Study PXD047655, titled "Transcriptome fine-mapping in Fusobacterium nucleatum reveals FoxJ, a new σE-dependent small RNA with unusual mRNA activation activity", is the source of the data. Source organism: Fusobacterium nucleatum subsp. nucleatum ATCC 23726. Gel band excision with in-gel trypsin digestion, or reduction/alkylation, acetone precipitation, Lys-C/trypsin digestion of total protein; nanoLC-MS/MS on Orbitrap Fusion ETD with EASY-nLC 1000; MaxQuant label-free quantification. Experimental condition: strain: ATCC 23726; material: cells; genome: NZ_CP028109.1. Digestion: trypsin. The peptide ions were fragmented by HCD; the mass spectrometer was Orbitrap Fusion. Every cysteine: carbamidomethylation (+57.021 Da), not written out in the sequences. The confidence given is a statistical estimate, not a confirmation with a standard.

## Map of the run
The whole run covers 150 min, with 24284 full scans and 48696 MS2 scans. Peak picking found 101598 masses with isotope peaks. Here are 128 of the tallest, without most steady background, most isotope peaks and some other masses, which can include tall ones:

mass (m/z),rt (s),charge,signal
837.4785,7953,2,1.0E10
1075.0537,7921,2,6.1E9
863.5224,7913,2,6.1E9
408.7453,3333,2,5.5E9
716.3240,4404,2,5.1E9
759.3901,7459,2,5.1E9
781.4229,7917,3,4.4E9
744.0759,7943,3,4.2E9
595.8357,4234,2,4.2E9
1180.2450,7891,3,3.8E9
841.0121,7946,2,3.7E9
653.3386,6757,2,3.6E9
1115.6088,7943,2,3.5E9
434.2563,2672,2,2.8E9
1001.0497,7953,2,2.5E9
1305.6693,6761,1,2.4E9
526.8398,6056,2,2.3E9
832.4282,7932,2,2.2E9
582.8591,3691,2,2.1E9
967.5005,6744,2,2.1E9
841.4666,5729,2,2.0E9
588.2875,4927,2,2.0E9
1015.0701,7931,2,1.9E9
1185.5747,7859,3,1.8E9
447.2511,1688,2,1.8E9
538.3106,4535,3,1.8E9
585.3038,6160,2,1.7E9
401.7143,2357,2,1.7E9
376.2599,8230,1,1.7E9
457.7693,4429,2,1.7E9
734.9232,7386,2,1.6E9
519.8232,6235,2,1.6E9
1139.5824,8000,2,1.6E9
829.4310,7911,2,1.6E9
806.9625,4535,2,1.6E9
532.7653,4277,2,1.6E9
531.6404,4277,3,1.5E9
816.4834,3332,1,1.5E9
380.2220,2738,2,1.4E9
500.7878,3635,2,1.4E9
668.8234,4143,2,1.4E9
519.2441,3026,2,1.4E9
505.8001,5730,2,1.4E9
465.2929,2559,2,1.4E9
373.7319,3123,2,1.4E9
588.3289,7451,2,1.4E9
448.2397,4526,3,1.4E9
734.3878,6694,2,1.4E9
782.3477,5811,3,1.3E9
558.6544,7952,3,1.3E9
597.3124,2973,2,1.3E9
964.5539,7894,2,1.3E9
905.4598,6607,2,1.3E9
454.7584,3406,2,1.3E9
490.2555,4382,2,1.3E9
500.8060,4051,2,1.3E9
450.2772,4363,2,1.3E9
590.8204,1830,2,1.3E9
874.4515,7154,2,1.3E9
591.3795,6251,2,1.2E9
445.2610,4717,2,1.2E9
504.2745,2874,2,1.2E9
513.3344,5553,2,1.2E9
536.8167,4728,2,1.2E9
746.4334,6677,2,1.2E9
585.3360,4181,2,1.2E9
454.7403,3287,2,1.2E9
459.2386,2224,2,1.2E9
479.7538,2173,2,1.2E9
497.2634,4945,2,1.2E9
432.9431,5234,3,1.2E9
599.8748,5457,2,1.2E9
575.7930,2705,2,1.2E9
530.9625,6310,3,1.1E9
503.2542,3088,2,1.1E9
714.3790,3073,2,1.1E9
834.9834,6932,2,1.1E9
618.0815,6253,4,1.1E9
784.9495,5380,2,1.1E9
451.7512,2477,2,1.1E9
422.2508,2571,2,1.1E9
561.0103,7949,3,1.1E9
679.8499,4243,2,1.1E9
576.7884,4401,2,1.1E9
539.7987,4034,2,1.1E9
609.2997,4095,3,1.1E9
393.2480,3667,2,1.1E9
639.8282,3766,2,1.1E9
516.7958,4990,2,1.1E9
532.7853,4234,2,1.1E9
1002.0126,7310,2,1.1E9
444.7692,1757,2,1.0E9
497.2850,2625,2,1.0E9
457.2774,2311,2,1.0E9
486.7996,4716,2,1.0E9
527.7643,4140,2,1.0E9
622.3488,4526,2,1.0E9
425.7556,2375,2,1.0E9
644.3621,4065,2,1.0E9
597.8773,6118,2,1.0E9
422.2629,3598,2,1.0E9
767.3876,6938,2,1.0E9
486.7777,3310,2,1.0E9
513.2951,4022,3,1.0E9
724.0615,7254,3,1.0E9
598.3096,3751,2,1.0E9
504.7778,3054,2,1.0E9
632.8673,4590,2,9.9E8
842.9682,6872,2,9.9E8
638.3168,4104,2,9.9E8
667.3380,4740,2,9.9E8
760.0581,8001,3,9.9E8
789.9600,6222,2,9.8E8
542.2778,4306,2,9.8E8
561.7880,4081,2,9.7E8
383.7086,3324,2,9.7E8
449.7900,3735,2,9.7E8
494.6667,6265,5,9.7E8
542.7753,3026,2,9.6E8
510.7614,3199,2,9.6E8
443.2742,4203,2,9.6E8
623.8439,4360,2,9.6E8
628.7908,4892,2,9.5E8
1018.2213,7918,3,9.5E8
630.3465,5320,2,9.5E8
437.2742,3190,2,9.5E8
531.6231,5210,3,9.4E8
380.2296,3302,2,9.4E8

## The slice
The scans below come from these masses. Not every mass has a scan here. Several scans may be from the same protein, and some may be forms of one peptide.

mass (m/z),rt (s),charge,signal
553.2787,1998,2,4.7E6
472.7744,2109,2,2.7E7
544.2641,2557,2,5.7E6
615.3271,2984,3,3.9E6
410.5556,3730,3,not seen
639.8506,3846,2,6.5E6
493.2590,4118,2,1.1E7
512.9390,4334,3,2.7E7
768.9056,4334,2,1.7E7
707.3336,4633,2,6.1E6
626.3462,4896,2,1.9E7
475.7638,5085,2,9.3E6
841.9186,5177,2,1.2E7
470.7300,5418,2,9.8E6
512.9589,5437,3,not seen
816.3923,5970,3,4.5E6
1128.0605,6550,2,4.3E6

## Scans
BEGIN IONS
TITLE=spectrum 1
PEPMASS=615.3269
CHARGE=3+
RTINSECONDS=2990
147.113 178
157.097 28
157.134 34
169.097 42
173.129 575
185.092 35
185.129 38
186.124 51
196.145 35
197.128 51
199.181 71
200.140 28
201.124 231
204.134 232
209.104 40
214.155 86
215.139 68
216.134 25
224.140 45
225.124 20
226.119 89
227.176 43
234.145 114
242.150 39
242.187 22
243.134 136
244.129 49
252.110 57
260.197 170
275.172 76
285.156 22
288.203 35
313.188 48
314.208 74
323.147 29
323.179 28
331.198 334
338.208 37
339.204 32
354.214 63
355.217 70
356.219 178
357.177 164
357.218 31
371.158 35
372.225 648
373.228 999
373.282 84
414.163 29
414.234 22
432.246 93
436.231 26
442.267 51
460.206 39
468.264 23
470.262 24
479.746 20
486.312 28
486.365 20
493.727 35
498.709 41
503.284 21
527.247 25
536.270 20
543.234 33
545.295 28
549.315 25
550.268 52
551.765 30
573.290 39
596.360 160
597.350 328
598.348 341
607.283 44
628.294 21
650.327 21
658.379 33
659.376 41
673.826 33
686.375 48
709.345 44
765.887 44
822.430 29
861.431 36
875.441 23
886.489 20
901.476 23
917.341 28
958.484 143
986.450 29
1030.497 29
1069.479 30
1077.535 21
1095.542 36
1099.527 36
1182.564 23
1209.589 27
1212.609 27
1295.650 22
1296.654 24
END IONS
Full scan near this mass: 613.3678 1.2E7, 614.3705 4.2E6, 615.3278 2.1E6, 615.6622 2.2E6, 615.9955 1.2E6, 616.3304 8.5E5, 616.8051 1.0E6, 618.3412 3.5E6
Proposed peptide: SIILAHNHPSDNITPSK - 0.99
Annotation: {"y1": 147.113, "y2": 234.145, "y3": 331.198, "y4": 432.246, "y6": 659.376, "y8": 861.431, "y9": 958.484, "y9++": 479.746, "y10": 1095.542, "y11": 1209.589, "y12++": 673.826, "y13++": 709.345, "y14++": 765.887, "y15++": 822.430, "b2": 201.124, "b3": 314.208, "b8": 886.489, "b12++": 650.327, "y2-H2O": 216.134, "y3-H2O": 313.188, "y3-H2O++": 157.097, "y4-H2O": 414.234, "y10-H2O": 1077.535, "a2": 173.129, "AHN internal": 323.147, "PSDN internal": 414.163, "LAHN internal": 436.231, "AHNH internal": 460.206, "PSDNI internal": 527.247, "PSDNIT internal": 628.294}

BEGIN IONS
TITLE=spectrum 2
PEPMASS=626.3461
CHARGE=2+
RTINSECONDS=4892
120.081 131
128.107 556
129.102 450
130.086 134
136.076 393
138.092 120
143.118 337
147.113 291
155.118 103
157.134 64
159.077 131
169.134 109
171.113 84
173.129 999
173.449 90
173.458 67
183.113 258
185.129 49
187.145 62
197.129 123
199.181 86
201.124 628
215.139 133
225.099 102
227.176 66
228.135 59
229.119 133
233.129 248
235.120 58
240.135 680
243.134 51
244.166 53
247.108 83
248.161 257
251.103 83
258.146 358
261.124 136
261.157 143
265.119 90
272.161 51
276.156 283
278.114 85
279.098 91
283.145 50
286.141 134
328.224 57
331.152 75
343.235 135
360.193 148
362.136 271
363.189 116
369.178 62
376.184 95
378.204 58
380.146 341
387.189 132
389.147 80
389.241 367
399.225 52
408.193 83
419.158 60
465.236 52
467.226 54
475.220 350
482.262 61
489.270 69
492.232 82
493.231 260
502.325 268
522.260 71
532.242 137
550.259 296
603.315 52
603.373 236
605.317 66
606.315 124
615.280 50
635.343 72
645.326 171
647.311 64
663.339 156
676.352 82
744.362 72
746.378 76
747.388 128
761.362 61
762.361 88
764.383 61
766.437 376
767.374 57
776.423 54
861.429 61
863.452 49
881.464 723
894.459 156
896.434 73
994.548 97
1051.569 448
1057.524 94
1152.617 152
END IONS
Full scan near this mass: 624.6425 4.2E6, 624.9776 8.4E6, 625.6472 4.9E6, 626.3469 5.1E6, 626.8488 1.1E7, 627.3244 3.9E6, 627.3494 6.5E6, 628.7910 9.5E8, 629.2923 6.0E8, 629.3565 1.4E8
Proposed peptide: VTGIDYTLIEK - 0.99
Annotation: {"y1": 147.113, "y2": 276.156, "y3": 389.241, "y4": 502.325, "y5": 603.373, "y6": 766.437, "y7": 881.464, "y8": 994.548, "y9": 1051.569, "y10": 1152.617, "b2": 201.124, "b3": 258.146, "b8": 863.452, "y1-H2O": 129.102, "y1-NH3": 130.086, "b2-H2O": 183.113, "b3-H2O": 240.135, "a2": 173.129, "GI-CO internal": 143.118, "TG internal": 159.077, "GI internal": 171.113, "TL-CO internal": 187.145, "TL-H2O internal": 197.129, "LI-CO internal": 199.181, "TL internal": 215.139, "LI internal": 227.176, "ID internal": 229.119, "IE internal": 243.134, "YT-H2O internal": 247.108, "DY-CO internal": 251.103, "YT internal": 265.119, "TGI internal": 272.161, "DY internal": 279.098, "GID internal": 286.141, "TLI internal": 328.224, "YTL-H2O internal": 360.193, "DYT-H2O internal": 362.136, "YTL internal": 378.204, "DYT internal": 380.146, "TGID internal": 387.189, "IDYT internal": 493.231, "imm Y": 136.076}

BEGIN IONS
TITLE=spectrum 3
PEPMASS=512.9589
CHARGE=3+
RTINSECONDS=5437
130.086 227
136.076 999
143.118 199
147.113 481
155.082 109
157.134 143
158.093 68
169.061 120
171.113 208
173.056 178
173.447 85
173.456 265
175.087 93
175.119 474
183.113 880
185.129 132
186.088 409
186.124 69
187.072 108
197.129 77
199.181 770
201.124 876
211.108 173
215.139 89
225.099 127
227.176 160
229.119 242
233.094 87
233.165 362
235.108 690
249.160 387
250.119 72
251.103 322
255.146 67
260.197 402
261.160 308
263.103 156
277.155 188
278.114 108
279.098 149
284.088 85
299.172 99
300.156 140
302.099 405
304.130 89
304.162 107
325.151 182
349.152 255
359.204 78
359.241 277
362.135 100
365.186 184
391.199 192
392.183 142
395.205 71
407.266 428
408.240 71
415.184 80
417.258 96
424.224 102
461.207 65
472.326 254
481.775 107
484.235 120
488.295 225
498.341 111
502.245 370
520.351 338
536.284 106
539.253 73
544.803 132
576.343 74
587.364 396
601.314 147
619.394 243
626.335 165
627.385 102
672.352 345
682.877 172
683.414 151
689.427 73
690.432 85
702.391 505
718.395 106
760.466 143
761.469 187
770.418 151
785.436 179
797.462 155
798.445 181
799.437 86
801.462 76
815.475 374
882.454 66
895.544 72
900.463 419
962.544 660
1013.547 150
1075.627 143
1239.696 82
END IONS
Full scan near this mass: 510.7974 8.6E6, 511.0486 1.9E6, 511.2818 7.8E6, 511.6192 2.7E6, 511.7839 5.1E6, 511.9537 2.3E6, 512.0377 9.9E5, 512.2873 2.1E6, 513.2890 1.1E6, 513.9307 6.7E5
Proposed peptide: IGQYIFLDVANKR - 0.99
Annotation: {"y1": 175.119, "y3": 417.258, "y4": 488.295, "y5": 587.364, "y6": 702.391, "y7": 815.475, "y7++": 408.240, "y8": 962.544, "y8++": 481.775, "y9": 1075.627, "b2": 171.113, "b3": 299.172, "y1-NH3": 158.093, "y7-H2O": 797.462, "y7-NH3": 798.445, "a2": 143.118, "GQY internal": 349.152, "YIF internal": 424.224, "imm Y": 136.076}

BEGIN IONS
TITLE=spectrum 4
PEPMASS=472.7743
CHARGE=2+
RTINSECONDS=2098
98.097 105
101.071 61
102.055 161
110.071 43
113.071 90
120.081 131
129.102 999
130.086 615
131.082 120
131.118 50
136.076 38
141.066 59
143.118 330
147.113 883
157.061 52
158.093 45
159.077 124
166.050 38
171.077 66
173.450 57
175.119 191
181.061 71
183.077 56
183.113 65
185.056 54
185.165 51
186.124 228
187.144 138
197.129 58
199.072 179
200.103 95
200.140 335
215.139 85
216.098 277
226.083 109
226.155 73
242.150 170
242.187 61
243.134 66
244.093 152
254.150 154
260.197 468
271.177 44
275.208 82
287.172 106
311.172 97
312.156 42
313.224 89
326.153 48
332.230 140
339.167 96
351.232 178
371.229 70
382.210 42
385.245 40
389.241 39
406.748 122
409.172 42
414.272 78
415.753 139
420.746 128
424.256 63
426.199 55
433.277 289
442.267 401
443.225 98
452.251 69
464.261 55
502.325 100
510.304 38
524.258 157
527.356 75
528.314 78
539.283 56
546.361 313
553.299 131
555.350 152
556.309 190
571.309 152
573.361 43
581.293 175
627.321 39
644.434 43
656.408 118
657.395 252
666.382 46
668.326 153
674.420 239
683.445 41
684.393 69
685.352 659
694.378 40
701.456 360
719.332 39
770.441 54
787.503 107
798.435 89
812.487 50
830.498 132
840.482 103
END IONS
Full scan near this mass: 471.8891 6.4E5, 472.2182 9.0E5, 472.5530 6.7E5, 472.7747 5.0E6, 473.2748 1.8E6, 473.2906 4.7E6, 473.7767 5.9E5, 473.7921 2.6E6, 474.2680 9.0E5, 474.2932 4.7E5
Proposed peptide: KANIEELK - 0.55; NEKEIAIK - 0.20; KALEENLK - 0.05
Annotation (first sequence): {"y1": 147.113, "y2": 260.197, "y3": 389.241, "b2": 200.140, "b5": 556.309, "b6": 685.352, "b7": 798.435, "y1-H2O": 129.102, "y1-NH3": 130.086, "y2-H2O": 242.187, "y3-H2O": 371.229, "b2-NH3": 183.113, "b5-NH3": 539.283, "b6-NH3": 668.326, "a5": 528.314, "a7": 770.441, "p-NH3++": 464.261, "imm E": 102.055}
Probable second peptide in the scan: GTIQLTGKK (2+), giving b2 159.077, y2 275.208, y3 332.230, y4 433.277, y5 546.361, y6 674.420, y7 787.503

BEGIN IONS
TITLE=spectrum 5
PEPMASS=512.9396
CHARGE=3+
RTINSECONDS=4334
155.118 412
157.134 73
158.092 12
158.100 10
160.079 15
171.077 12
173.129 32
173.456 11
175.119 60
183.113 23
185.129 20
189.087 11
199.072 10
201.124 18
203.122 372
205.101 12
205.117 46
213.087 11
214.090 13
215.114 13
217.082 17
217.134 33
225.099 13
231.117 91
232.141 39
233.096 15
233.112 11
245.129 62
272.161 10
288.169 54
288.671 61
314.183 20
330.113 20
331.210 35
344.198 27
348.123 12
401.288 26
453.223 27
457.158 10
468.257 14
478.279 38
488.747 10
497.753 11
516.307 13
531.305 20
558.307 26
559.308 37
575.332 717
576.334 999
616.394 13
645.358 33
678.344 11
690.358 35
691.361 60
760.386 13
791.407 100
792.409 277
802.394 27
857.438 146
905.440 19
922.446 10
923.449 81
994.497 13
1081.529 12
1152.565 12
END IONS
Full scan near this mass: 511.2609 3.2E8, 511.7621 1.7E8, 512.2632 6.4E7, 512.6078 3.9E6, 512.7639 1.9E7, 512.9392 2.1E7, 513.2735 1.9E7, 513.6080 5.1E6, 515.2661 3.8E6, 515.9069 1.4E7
Proposed peptide: ALSIASHPDEDILR - 0.90
Annotation: {"y1": 175.119, "y3": 401.288, "y5": 645.358, "y6": 760.386, "y7": 857.438, "y8": 994.497, "y8++": 497.753, "y9": 1081.529, "y10": 1152.565, "b2": 185.129, "b3": 272.161, "y1-NH3": 158.092, "y8-H2O++": 488.747, "a2": 157.134}

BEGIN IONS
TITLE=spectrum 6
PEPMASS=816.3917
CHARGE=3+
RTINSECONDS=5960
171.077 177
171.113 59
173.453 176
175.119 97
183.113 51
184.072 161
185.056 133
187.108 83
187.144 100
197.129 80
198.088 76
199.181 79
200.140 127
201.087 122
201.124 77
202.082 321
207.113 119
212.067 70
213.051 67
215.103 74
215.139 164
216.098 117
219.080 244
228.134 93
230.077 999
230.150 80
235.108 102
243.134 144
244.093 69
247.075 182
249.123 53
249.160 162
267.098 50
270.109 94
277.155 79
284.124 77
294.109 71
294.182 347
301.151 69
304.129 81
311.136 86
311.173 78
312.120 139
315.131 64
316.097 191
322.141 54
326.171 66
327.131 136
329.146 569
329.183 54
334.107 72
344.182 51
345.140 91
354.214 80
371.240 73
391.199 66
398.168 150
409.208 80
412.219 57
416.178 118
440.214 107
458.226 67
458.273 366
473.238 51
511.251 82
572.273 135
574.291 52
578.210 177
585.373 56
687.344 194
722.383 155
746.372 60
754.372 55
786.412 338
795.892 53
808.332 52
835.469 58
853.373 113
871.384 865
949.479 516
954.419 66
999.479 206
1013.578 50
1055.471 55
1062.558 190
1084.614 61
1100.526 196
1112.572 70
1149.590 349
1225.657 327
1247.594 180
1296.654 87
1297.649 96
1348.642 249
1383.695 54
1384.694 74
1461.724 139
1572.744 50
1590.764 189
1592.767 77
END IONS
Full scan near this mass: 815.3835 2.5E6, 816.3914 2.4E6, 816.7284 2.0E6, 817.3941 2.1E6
Proposed peptide: NDVAENTIELTFTKPSDYDFK - 0.99
Annotation: {"y2": 294.182, "y3": 409.208, "y4": 572.273, "y7": 871.384, "y8": 999.479, "y9": 1100.526, "y10": 1247.594, "y11": 1348.642, "y12": 1461.724, "y13": 1590.764, "y13++": 795.892, "b2": 230.077, "b3": 329.146, "y2-NH3": 277.155, "y3-H2O": 391.199, "y7-H2O": 853.373, "b2-H2O": 212.067, "b2-NH3": 213.051, "b3-H2O": 311.136, "b3-NH3": 312.120, "a2": 202.082, "a3": 301.151, "NTI-H2O internal": 311.173, "AEN internal": 315.131, "TIE-H2O internal": 326.171, "ENT-H2O internal": 327.131, "NTI internal": 329.183, "TIE internal": 344.182, "ENT internal": 345.140, "AENT internal": 416.178, "ENTI internal": 458.226, "PSDYD internal": 578.210}

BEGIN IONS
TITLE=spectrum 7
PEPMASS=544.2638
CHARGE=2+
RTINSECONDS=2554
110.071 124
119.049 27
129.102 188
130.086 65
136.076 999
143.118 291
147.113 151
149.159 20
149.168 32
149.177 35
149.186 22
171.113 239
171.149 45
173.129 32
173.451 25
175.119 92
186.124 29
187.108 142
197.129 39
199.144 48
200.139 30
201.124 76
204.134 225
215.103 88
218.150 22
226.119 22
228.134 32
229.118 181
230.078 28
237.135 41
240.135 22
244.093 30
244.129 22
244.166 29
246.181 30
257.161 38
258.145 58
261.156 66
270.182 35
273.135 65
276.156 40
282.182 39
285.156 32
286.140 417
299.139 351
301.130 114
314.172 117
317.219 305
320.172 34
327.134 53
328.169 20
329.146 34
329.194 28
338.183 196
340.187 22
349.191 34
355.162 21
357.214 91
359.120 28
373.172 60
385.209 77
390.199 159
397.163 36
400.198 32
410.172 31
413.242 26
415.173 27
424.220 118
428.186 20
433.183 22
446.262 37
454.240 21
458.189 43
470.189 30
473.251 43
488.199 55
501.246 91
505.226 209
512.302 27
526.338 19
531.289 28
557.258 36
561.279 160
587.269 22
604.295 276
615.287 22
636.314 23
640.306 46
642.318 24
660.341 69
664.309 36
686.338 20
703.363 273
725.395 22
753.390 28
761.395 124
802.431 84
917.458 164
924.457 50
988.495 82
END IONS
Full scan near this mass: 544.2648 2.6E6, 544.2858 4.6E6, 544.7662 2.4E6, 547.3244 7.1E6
Proposed peptide: YYTVHYNK - 0.99
Annotation: {"y1": 147.113, "y2": 261.156, "y3": 424.220, "y4": 561.279, "y5": 660.341, "y6": 761.395, "y7": 924.457, "b2": 327.134, "b3": 428.186, "b5": 664.309, "y1-H2O": 129.102, "y1-NH3": 130.086, "y2-NH3": 244.129, "b3-H2O": 410.172, "a2": 299.139, "a5": 636.314, "TVH-H2O internal": 320.172, "TVH internal": 338.183, "VHY internal": 400.198, "HYN internal": 415.173, "YTVH internal": 501.246, "imm H": 110.071, "imm Y": 136.076}
Probable second peptide in the scan: VADVVVDNEK (2+), giving b2 171.113, y2 276.156, b3 286.140, b4 385.209, y3 390.199, y4 505.226, y5 604.295, y6 703.363, y7 802.431, y8 917.458, y9 988.495

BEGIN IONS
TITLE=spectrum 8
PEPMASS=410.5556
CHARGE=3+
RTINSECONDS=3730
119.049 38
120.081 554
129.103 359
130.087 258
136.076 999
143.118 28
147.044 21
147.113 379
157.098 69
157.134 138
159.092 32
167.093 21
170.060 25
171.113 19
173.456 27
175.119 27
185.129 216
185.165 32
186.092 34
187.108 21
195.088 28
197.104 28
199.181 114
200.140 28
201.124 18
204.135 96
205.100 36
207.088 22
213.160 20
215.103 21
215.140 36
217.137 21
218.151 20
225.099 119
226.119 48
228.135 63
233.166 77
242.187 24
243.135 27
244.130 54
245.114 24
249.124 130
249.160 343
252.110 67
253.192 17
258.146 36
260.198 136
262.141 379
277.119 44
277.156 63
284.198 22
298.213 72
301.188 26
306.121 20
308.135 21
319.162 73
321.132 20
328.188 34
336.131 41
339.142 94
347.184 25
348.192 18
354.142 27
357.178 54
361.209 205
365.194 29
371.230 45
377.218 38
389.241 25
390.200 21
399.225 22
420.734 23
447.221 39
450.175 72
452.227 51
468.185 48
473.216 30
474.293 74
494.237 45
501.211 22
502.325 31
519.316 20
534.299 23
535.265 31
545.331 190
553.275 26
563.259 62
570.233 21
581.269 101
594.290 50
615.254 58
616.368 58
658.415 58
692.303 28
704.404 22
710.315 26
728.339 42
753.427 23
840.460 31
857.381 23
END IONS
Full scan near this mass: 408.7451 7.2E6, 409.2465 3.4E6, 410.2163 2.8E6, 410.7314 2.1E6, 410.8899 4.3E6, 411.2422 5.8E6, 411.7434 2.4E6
Proposed peptide: IFESHNLELK - 0.99
Annotation: {"y1": 147.113, "y2": 260.198, "y3": 389.241, "y4": 502.325, "y5": 616.368, "y6": 753.427, "y6++": 377.218, "y7": 840.460, "y7++": 420.734, "b3": 390.200, "b6": 728.339, "y1-H2O": 129.103, "y1-NH3": 130.087, "y2-H2O": 242.187, "y3-H2O": 371.230, "a2": 233.166, "SHN-H2O internal": 321.132, "ESH-H2O internal": 336.131, "SHN internal": 339.142, "ESH internal": 354.142, "NLE internal": 357.178, "HNL internal": 365.194, "SHNL internal": 452.227, "ESHN internal": 468.185, "HNLE internal": 494.237, "FESH internal": 501.211, "imm F": 120.081}
Probable second peptide in the scan: YLALVDK (2+), giving y2 262.141, b2 277.156, b3 348.192, y3 361.209, y4 474.293, y5 545.331, y6 658.415

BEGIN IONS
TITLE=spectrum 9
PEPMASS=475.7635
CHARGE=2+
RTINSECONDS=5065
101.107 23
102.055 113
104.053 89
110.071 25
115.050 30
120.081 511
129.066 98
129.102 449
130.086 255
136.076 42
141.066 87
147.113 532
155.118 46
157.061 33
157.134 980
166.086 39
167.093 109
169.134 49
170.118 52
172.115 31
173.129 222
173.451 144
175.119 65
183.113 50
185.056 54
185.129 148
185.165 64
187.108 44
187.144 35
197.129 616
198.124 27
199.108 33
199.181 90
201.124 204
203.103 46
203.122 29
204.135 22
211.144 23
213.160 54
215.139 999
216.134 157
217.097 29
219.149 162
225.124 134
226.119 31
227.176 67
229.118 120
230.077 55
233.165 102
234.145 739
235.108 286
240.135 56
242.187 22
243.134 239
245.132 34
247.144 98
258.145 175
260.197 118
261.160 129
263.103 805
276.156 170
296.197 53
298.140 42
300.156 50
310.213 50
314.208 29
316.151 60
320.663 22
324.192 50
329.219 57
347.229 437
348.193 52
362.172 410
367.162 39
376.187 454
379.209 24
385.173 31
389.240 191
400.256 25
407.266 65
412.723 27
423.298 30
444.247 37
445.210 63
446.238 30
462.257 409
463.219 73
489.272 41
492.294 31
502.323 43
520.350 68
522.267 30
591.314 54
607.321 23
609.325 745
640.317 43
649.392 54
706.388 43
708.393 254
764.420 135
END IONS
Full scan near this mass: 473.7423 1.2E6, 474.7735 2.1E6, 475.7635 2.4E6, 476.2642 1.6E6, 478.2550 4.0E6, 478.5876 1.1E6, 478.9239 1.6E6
Proposed peptide: ELVFDLSK - 0.99
Annotation: {"y1": 147.113, "y2": 234.145, "y3": 347.229, "y4": 462.257, "y5": 609.325, "y6": 708.393, "b2": 243.134, "b4": 489.272, "y1-H2O": 129.102, "y1-NH3": 130.086, "y2-H2O": 216.134, "y3-H2O": 329.219, "y4-H2O": 444.247, "y5-H2O": 591.314, "b2-H2O": 225.124, "b3-H2O": 324.192, "a1": 102.055, "a2": 215.139, "a3": 314.208, "DLS-H2O internal": 298.140, "DLS internal": 316.151, "VFD internal": 362.172, "FDL internal": 376.187, "FDLS internal": 463.219, "imm K": 101.107, "imm F": 120.081}
Probable second peptide in the scan: AIDFIIEK (2+), giving b2 185.129, y2 276.156, b3 300.156, y3 389.240, y4 502.323, y5 649.392, y6 764.420

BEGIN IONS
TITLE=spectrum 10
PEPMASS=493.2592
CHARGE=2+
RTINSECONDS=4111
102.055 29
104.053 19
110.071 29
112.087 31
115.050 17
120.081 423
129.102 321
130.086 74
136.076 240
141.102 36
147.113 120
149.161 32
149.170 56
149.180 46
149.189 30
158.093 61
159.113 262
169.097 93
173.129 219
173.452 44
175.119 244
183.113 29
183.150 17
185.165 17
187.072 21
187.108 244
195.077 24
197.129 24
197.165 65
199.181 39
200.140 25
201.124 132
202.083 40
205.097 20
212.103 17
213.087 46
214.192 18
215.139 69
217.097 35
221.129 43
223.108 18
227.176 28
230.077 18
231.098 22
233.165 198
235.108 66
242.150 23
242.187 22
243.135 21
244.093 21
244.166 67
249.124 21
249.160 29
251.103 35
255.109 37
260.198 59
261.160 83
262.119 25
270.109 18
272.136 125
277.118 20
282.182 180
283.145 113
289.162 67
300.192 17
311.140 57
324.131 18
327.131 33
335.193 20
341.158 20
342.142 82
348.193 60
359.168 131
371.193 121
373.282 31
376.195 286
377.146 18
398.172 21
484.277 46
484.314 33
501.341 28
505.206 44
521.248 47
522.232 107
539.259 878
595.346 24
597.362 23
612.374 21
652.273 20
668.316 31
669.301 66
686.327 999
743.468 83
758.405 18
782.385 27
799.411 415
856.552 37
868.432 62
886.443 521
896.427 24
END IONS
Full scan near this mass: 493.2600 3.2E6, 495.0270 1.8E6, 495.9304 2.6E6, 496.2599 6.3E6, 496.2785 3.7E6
Proposed peptide: VSLFYSNR - 0.99
Annotation: {"y1": 175.119, "y2": 289.162, "y3": 376.195, "y4": 539.259, "y5": 686.327, "y6": 799.411, "y7": 886.443, "b2": 187.108, "b3": 300.192, "y1-NH3": 158.093, "y2-NH3": 272.136, "y3-NH3": 359.168, "y4-H2O": 521.248, "y4-NH3": 522.232, "y5-H2O": 668.316, "y5-NH3": 669.301, "y6-NH3": 782.385, "y7-H2O": 868.432, "b2-H2O": 169.097, "b3-H2O": 282.182, "a2": 159.113, "SL-CO internal": 173.129, "SL-H2O internal": 183.113, "SL internal": 201.124, "SN internal": 202.083, "YS-CO internal": 223.108, "LF-CO internal": 233.165, "YS internal": 251.103, "LF internal": 261.160, "FY-CO internal": 283.145, "FY internal": 311.140, "SLF internal": 348.193, "FYS internal": 398.172, "imm R-NH3": 112.087, "imm F": 120.081, "imm Y": 136.076}

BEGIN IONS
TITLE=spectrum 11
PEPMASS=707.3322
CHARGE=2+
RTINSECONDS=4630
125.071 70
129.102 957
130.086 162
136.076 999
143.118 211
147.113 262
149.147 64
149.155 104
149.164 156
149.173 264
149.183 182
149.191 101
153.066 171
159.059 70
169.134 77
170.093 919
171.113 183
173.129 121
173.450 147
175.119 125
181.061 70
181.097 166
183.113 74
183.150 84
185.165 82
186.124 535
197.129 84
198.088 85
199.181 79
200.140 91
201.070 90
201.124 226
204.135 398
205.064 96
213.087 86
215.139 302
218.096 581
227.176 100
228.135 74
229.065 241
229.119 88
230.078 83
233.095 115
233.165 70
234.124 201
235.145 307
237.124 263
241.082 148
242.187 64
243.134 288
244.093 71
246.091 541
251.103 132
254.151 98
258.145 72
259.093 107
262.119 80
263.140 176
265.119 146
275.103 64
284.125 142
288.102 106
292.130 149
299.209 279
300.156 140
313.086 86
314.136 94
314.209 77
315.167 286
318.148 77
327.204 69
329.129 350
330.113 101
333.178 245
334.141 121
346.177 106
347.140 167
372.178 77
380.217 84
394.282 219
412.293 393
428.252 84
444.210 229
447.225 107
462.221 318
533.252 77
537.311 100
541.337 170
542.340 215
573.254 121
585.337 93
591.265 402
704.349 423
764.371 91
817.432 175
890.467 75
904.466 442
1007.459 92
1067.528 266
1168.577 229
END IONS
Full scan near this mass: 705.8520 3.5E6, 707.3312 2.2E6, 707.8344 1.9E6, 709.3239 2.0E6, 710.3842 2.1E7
Proposed peptide: NMTYSLLEEEGK - 0.99
Annotation: {"y1": 147.113, "y2": 204.135, "y3": 333.178, "y4": 462.221, "y5": 591.265, "y6": 704.349, "y7": 817.432, "y8": 904.466, "y9": 1067.528, "y10": 1168.577, "b2": 246.091, "b3": 347.140, "y1-H2O": 129.102, "y1-NH3": 130.086, "y2-H2O": 186.124, "y3-H2O": 315.167, "y4-H2O": 444.210, "y5-H2O": 573.254, "b2-NH3": 229.065, "b3-H2O": 329.129, "b3-NH3": 330.113, "a2": 218.096, "SLL internal": 314.209, "LEE internal": 372.178, "imm Y": 136.076}

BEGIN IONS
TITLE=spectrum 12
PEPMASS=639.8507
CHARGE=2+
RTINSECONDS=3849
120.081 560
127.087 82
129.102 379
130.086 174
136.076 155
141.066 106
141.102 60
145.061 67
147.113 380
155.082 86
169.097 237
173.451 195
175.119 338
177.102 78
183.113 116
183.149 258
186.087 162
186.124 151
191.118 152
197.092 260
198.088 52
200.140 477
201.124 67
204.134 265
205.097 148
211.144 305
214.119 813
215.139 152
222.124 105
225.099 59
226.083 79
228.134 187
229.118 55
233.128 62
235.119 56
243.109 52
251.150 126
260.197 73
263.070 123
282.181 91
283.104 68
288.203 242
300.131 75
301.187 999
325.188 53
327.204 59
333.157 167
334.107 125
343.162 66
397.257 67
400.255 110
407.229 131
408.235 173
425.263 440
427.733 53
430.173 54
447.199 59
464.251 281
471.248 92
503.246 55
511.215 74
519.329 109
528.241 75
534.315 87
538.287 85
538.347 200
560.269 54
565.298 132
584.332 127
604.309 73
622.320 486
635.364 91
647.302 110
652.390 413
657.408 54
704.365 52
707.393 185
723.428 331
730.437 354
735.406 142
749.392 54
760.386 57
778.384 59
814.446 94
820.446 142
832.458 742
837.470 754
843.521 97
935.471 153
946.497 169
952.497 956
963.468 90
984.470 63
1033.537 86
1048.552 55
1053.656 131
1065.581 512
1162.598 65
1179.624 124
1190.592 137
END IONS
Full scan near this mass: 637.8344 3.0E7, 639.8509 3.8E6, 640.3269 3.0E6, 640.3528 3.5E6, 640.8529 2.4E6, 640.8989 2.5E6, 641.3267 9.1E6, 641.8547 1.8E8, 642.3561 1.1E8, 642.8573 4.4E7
Proposed peptide: VNLDNANIHLR - 0.99
Annotation: {"y1": 175.119, "y2": 288.203, "y3": 425.263, "y4": 538.347, "y5": 652.390, "y6": 723.428, "y7": 837.470, "y8": 952.497, "y9": 1065.581, "y10": 1179.624, "b2": 214.119, "b3": 327.204, "y3-NH3": 408.235, "y5-NH3": 635.364, "y7-NH3": 820.446, "y8-NH3": 935.471, "y9-NH3": 1048.552, "y10-NH3": 1162.598, "b2-NH3": 197.092, "a2": 186.124, "NAN internal": 300.131, "NLD internal": 343.162}

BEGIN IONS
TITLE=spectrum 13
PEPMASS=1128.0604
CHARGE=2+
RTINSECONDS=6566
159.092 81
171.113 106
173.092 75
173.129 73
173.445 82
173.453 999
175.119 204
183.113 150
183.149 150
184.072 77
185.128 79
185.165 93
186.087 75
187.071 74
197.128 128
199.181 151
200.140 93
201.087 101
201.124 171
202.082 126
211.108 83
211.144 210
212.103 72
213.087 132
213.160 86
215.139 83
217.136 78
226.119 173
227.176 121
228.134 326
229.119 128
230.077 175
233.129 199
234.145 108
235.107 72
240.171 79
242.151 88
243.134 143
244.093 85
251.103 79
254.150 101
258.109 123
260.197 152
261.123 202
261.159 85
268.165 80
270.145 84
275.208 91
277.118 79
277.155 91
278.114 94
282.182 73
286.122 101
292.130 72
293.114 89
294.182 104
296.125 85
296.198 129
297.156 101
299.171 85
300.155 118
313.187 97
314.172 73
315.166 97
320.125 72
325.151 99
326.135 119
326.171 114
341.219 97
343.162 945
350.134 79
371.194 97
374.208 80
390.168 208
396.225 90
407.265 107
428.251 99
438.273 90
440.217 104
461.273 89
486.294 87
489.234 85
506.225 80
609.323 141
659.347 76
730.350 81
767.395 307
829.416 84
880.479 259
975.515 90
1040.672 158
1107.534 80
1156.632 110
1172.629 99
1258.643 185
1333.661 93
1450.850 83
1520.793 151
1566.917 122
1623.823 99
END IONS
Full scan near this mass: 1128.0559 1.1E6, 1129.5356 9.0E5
Proposed peptide: LNDIYNSNYYIIGTSDFIK isolated at M+2 - 0.95
Annotation: {"y2": 260.197, "y3": 407.265, "y5": 609.323, "y7": 767.395, "y8": 880.479, "y10": 1156.632, "b2": 228.134, "b3": 343.162, "b2-NH3": 211.108, "b3-H2O": 325.151, "b3-NH3": 326.135, "a2": 200.140, "a3": 315.166, "SDF internal": 350.134, "YYI internal": 440.217, "NDIY internal": 506.225}

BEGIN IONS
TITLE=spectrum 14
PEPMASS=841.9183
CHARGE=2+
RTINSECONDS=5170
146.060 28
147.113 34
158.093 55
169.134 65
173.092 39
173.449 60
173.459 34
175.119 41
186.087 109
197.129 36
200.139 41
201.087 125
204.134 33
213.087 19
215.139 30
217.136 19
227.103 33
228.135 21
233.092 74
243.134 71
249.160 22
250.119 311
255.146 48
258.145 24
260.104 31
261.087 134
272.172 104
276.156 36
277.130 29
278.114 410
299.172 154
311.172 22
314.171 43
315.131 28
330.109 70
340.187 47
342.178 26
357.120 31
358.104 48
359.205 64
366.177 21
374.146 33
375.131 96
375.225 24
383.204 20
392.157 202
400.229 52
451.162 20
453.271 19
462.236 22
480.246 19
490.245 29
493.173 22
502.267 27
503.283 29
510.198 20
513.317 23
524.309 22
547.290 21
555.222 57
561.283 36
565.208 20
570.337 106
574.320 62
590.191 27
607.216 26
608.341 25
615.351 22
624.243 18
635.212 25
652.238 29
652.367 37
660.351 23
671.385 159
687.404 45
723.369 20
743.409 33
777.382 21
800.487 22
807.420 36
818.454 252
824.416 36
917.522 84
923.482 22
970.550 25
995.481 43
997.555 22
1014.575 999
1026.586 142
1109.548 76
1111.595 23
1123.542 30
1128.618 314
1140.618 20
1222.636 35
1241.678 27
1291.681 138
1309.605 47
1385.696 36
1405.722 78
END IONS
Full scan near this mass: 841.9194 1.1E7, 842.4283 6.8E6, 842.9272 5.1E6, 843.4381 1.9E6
Proposed peptide: NYNYNPVFTGIQPR - 0.99
Annotation: {"y1": 175.119, "y2": 272.172, "y3": 400.229, "y4": 513.317, "y5": 570.337, "y6": 671.385, "y7": 818.454, "y8": 917.522, "y9": 1014.575, "y10": 1128.618, "y11": 1291.681, "y12": 1405.722, "b2": 278.114, "b3": 392.157, "b4": 555.222, "y1-NH3": 158.093, "y2-NH3": 255.146, "y3-NH3": 383.204, "y9-NH3": 997.555, "y10-NH3": 1111.595, "b2-H2O": 260.104, "b2-NH3": 261.087, "b3-H2O": 374.146, "b3-NH3": 375.131, "b5-NH3": 652.238, "a2": 250.119, "PV-CO internal": 169.134, "PV internal": 197.129, "NPV internal": 311.172, "PVFTG internal": 502.267, "PVFTGI internal": 615.351}
Probable second peptide in the scan: NAIYLGEVTDKFEGK (2+), giving y1 147.113, b2 186.087, y2 204.134, b3 299.172, b4 462.236, y4 480.246, y5 608.341, y6 723.369, y7 824.416, y8 923.482, y10 1109.548, y11 1222.636, y12 1385.696

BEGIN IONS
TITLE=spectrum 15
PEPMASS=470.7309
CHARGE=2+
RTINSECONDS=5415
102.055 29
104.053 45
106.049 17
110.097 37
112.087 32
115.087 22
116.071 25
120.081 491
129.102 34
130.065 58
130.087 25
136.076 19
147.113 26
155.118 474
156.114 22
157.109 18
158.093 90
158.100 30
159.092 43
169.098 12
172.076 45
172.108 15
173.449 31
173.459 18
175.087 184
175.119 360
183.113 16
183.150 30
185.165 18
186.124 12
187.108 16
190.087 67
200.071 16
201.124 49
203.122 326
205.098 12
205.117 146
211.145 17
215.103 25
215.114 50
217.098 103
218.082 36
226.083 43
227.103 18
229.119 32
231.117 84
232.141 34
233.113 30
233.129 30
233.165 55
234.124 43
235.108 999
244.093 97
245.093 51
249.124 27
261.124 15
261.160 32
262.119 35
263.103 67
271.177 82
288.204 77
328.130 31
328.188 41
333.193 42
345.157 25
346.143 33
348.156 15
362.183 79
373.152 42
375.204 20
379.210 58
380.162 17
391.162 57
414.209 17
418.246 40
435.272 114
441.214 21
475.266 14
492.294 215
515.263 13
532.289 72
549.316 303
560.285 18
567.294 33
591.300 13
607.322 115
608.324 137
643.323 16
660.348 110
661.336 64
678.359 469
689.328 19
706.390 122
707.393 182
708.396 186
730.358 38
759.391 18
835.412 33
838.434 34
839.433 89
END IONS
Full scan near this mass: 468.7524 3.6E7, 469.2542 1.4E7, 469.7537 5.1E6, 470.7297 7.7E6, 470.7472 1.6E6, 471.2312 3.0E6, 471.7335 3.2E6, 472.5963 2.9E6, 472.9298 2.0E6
Proposed peptide: DFENFLR - 0.99
Annotation: {"y1": 175.119, "y2": 288.204, "y3": 435.272, "y4": 549.316, "y5": 678.359, "b2": 263.103, "y1-H2O": 157.109, "y1-NH3": 158.093, "y2-NH3": 271.177, "y3-NH3": 418.246, "y4-NH3": 532.289, "y5-H2O": 660.348, "y5-NH3": 661.336, "b2-H2O": 245.093, "a2": 235.108, "EN-H2O internal": 226.083, "FL-CO internal": 233.165, "NF-CO internal": 234.124, "EN internal": 244.093, "FL internal": 261.160, "NF internal": 262.119, "FEN-H2O internal": 373.152, "NFL internal": 375.204, "FEN internal": 391.162, "imm E": 102.055, "imm R-NH3": 112.087, "imm F": 120.081}

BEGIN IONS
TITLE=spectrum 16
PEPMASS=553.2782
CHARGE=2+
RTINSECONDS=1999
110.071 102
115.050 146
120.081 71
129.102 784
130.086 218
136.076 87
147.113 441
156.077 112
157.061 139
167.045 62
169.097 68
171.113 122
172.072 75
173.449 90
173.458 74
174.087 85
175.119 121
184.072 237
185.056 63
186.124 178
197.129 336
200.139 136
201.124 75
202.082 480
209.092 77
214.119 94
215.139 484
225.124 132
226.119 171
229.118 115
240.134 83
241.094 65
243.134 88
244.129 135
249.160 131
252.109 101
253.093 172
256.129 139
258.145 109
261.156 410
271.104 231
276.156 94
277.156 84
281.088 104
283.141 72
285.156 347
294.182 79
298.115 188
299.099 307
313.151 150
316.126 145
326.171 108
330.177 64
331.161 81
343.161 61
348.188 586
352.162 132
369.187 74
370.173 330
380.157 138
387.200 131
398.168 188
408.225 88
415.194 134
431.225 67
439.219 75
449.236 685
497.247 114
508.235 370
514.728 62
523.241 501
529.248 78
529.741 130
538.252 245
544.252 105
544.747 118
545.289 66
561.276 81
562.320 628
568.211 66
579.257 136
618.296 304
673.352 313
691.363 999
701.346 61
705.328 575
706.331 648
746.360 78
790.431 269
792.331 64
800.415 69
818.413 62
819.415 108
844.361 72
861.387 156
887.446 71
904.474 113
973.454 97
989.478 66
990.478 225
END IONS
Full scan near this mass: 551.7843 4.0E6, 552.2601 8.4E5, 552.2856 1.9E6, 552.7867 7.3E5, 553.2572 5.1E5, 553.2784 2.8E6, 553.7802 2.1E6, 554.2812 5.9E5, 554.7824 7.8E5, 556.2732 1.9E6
Proposed peptide: GGSNVELTSNK - 0.99
Annotation: {"y1": 147.113, "y2": 261.156, "y3": 348.188, "y4": 449.236, "y5": 562.320, "y6": 691.363, "y7": 790.431, "y8": 904.474, "b2": 115.050, "b3": 202.082, "b4": 316.126, "b5": 415.194, "y1-H2O": 129.102, "y1-NH3": 130.086, "y2-NH3": 244.129, "y3-H2O": 330.177, "y3-NH3": 331.161, "y4-H2O": 431.225, "y5-NH3": 545.289, "y6-H2O": 673.352, "y8-NH3": 887.446, "b3-H2O": 184.072, "b4-H2O": 298.115, "b4-NH3": 299.099, "b5-NH3": 398.168, "a3": 174.087, "a5": 387.200, "NVE internal": 343.161}
Probable second peptide in the scan: IGNLSGGQNSR (2+), giving b2 171.113, y1 175.119, b3 285.156, y5 561.276, y6 618.296, y7 705.328, y8 818.413, y10 989.478

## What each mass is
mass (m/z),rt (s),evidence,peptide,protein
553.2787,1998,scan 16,GGSNVELTSNK,Outer membrane autotransporter barrel domain protein (D5RFW7)
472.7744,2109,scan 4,KANIEELK (uncertain),-
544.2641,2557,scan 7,YYTVHYNK,Outer membrane autotransporter barrel domain protein (D5RFW7)
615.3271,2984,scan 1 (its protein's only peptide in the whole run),SIILAHNHPSDNITPSK,FN0909 (rests on one peptide)
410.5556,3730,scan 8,IFESHNLELK,Outer membrane autotransporter barrel domain protein (D5RFW7)
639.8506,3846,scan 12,VNLDNANIHLR,Outer membrane autotransporter barrel domain protein (D5RFW7)
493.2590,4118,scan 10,VSLFYSNR,Oxidoreductase NAD-binding domain protein (D5RET4)
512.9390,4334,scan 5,ALSIASHPDEDILR,Oxidoreductase NAD-binding domain protein (D5RET4)
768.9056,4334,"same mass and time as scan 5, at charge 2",ALSIASHPDEDILR,Oxidoreductase NAD-binding domain protein (D5RET4)
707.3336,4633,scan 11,NMTYSLLEEEGK,Outer membrane autotransporter barrel domain protein (D5RFW7)
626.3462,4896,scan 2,VTGIDYTLIEK,Putative phage tail component domain protein (D5RDQ1)
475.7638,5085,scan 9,ELVFDLSK,Putative phage tail component domain protein (D5RDQ1)
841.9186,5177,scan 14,NYNYNPVFTGIQPR,Oxidoreductase NAD-binding domain protein (D5RET4)
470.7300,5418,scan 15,DFENFLR,Putative phage tail component domain protein (D5RDQ1)
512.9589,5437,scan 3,IGQYIFLDVANKR,Oxidoreductase NAD-binding domain protein (D5RET4)
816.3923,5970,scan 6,NDVAENTIELTFTKPSDYDFK,Oxidoreductase NAD-binding domain protein (D5RET4)
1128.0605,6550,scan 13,LNDIYNSNYYIIGTSDFIK isolated at M+2,Oxidoreductase NAD-binding domain protein (D5RET4)

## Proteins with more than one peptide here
- Scans 2, 9 and 15: 3 peptides of Putative phage tail component domain protein (HMPREF0397_1336, D5RDQ1). These scans cover residues 16-23 and 223-240 of its 370 residues.
- Scans 3, 5, 6, 10, 13 and 14: 6 peptides of Oxidoreductase NAD-binding domain protein (HMPREF0397_1719, D5RET4). These scans cover residues 21-54, 61-74, 143-150, 168-181 and 191-209 of its 231 residues.
- Scans 7, 8, 11, 12 and 16: 5 peptides of Outer membrane autotransporter barrel domain protein (HMPREF0397_2102, D5RFW7). These scans cover residues 89-99, 256-263, 272-282, 321-332 and 409-418 of its 649 residues.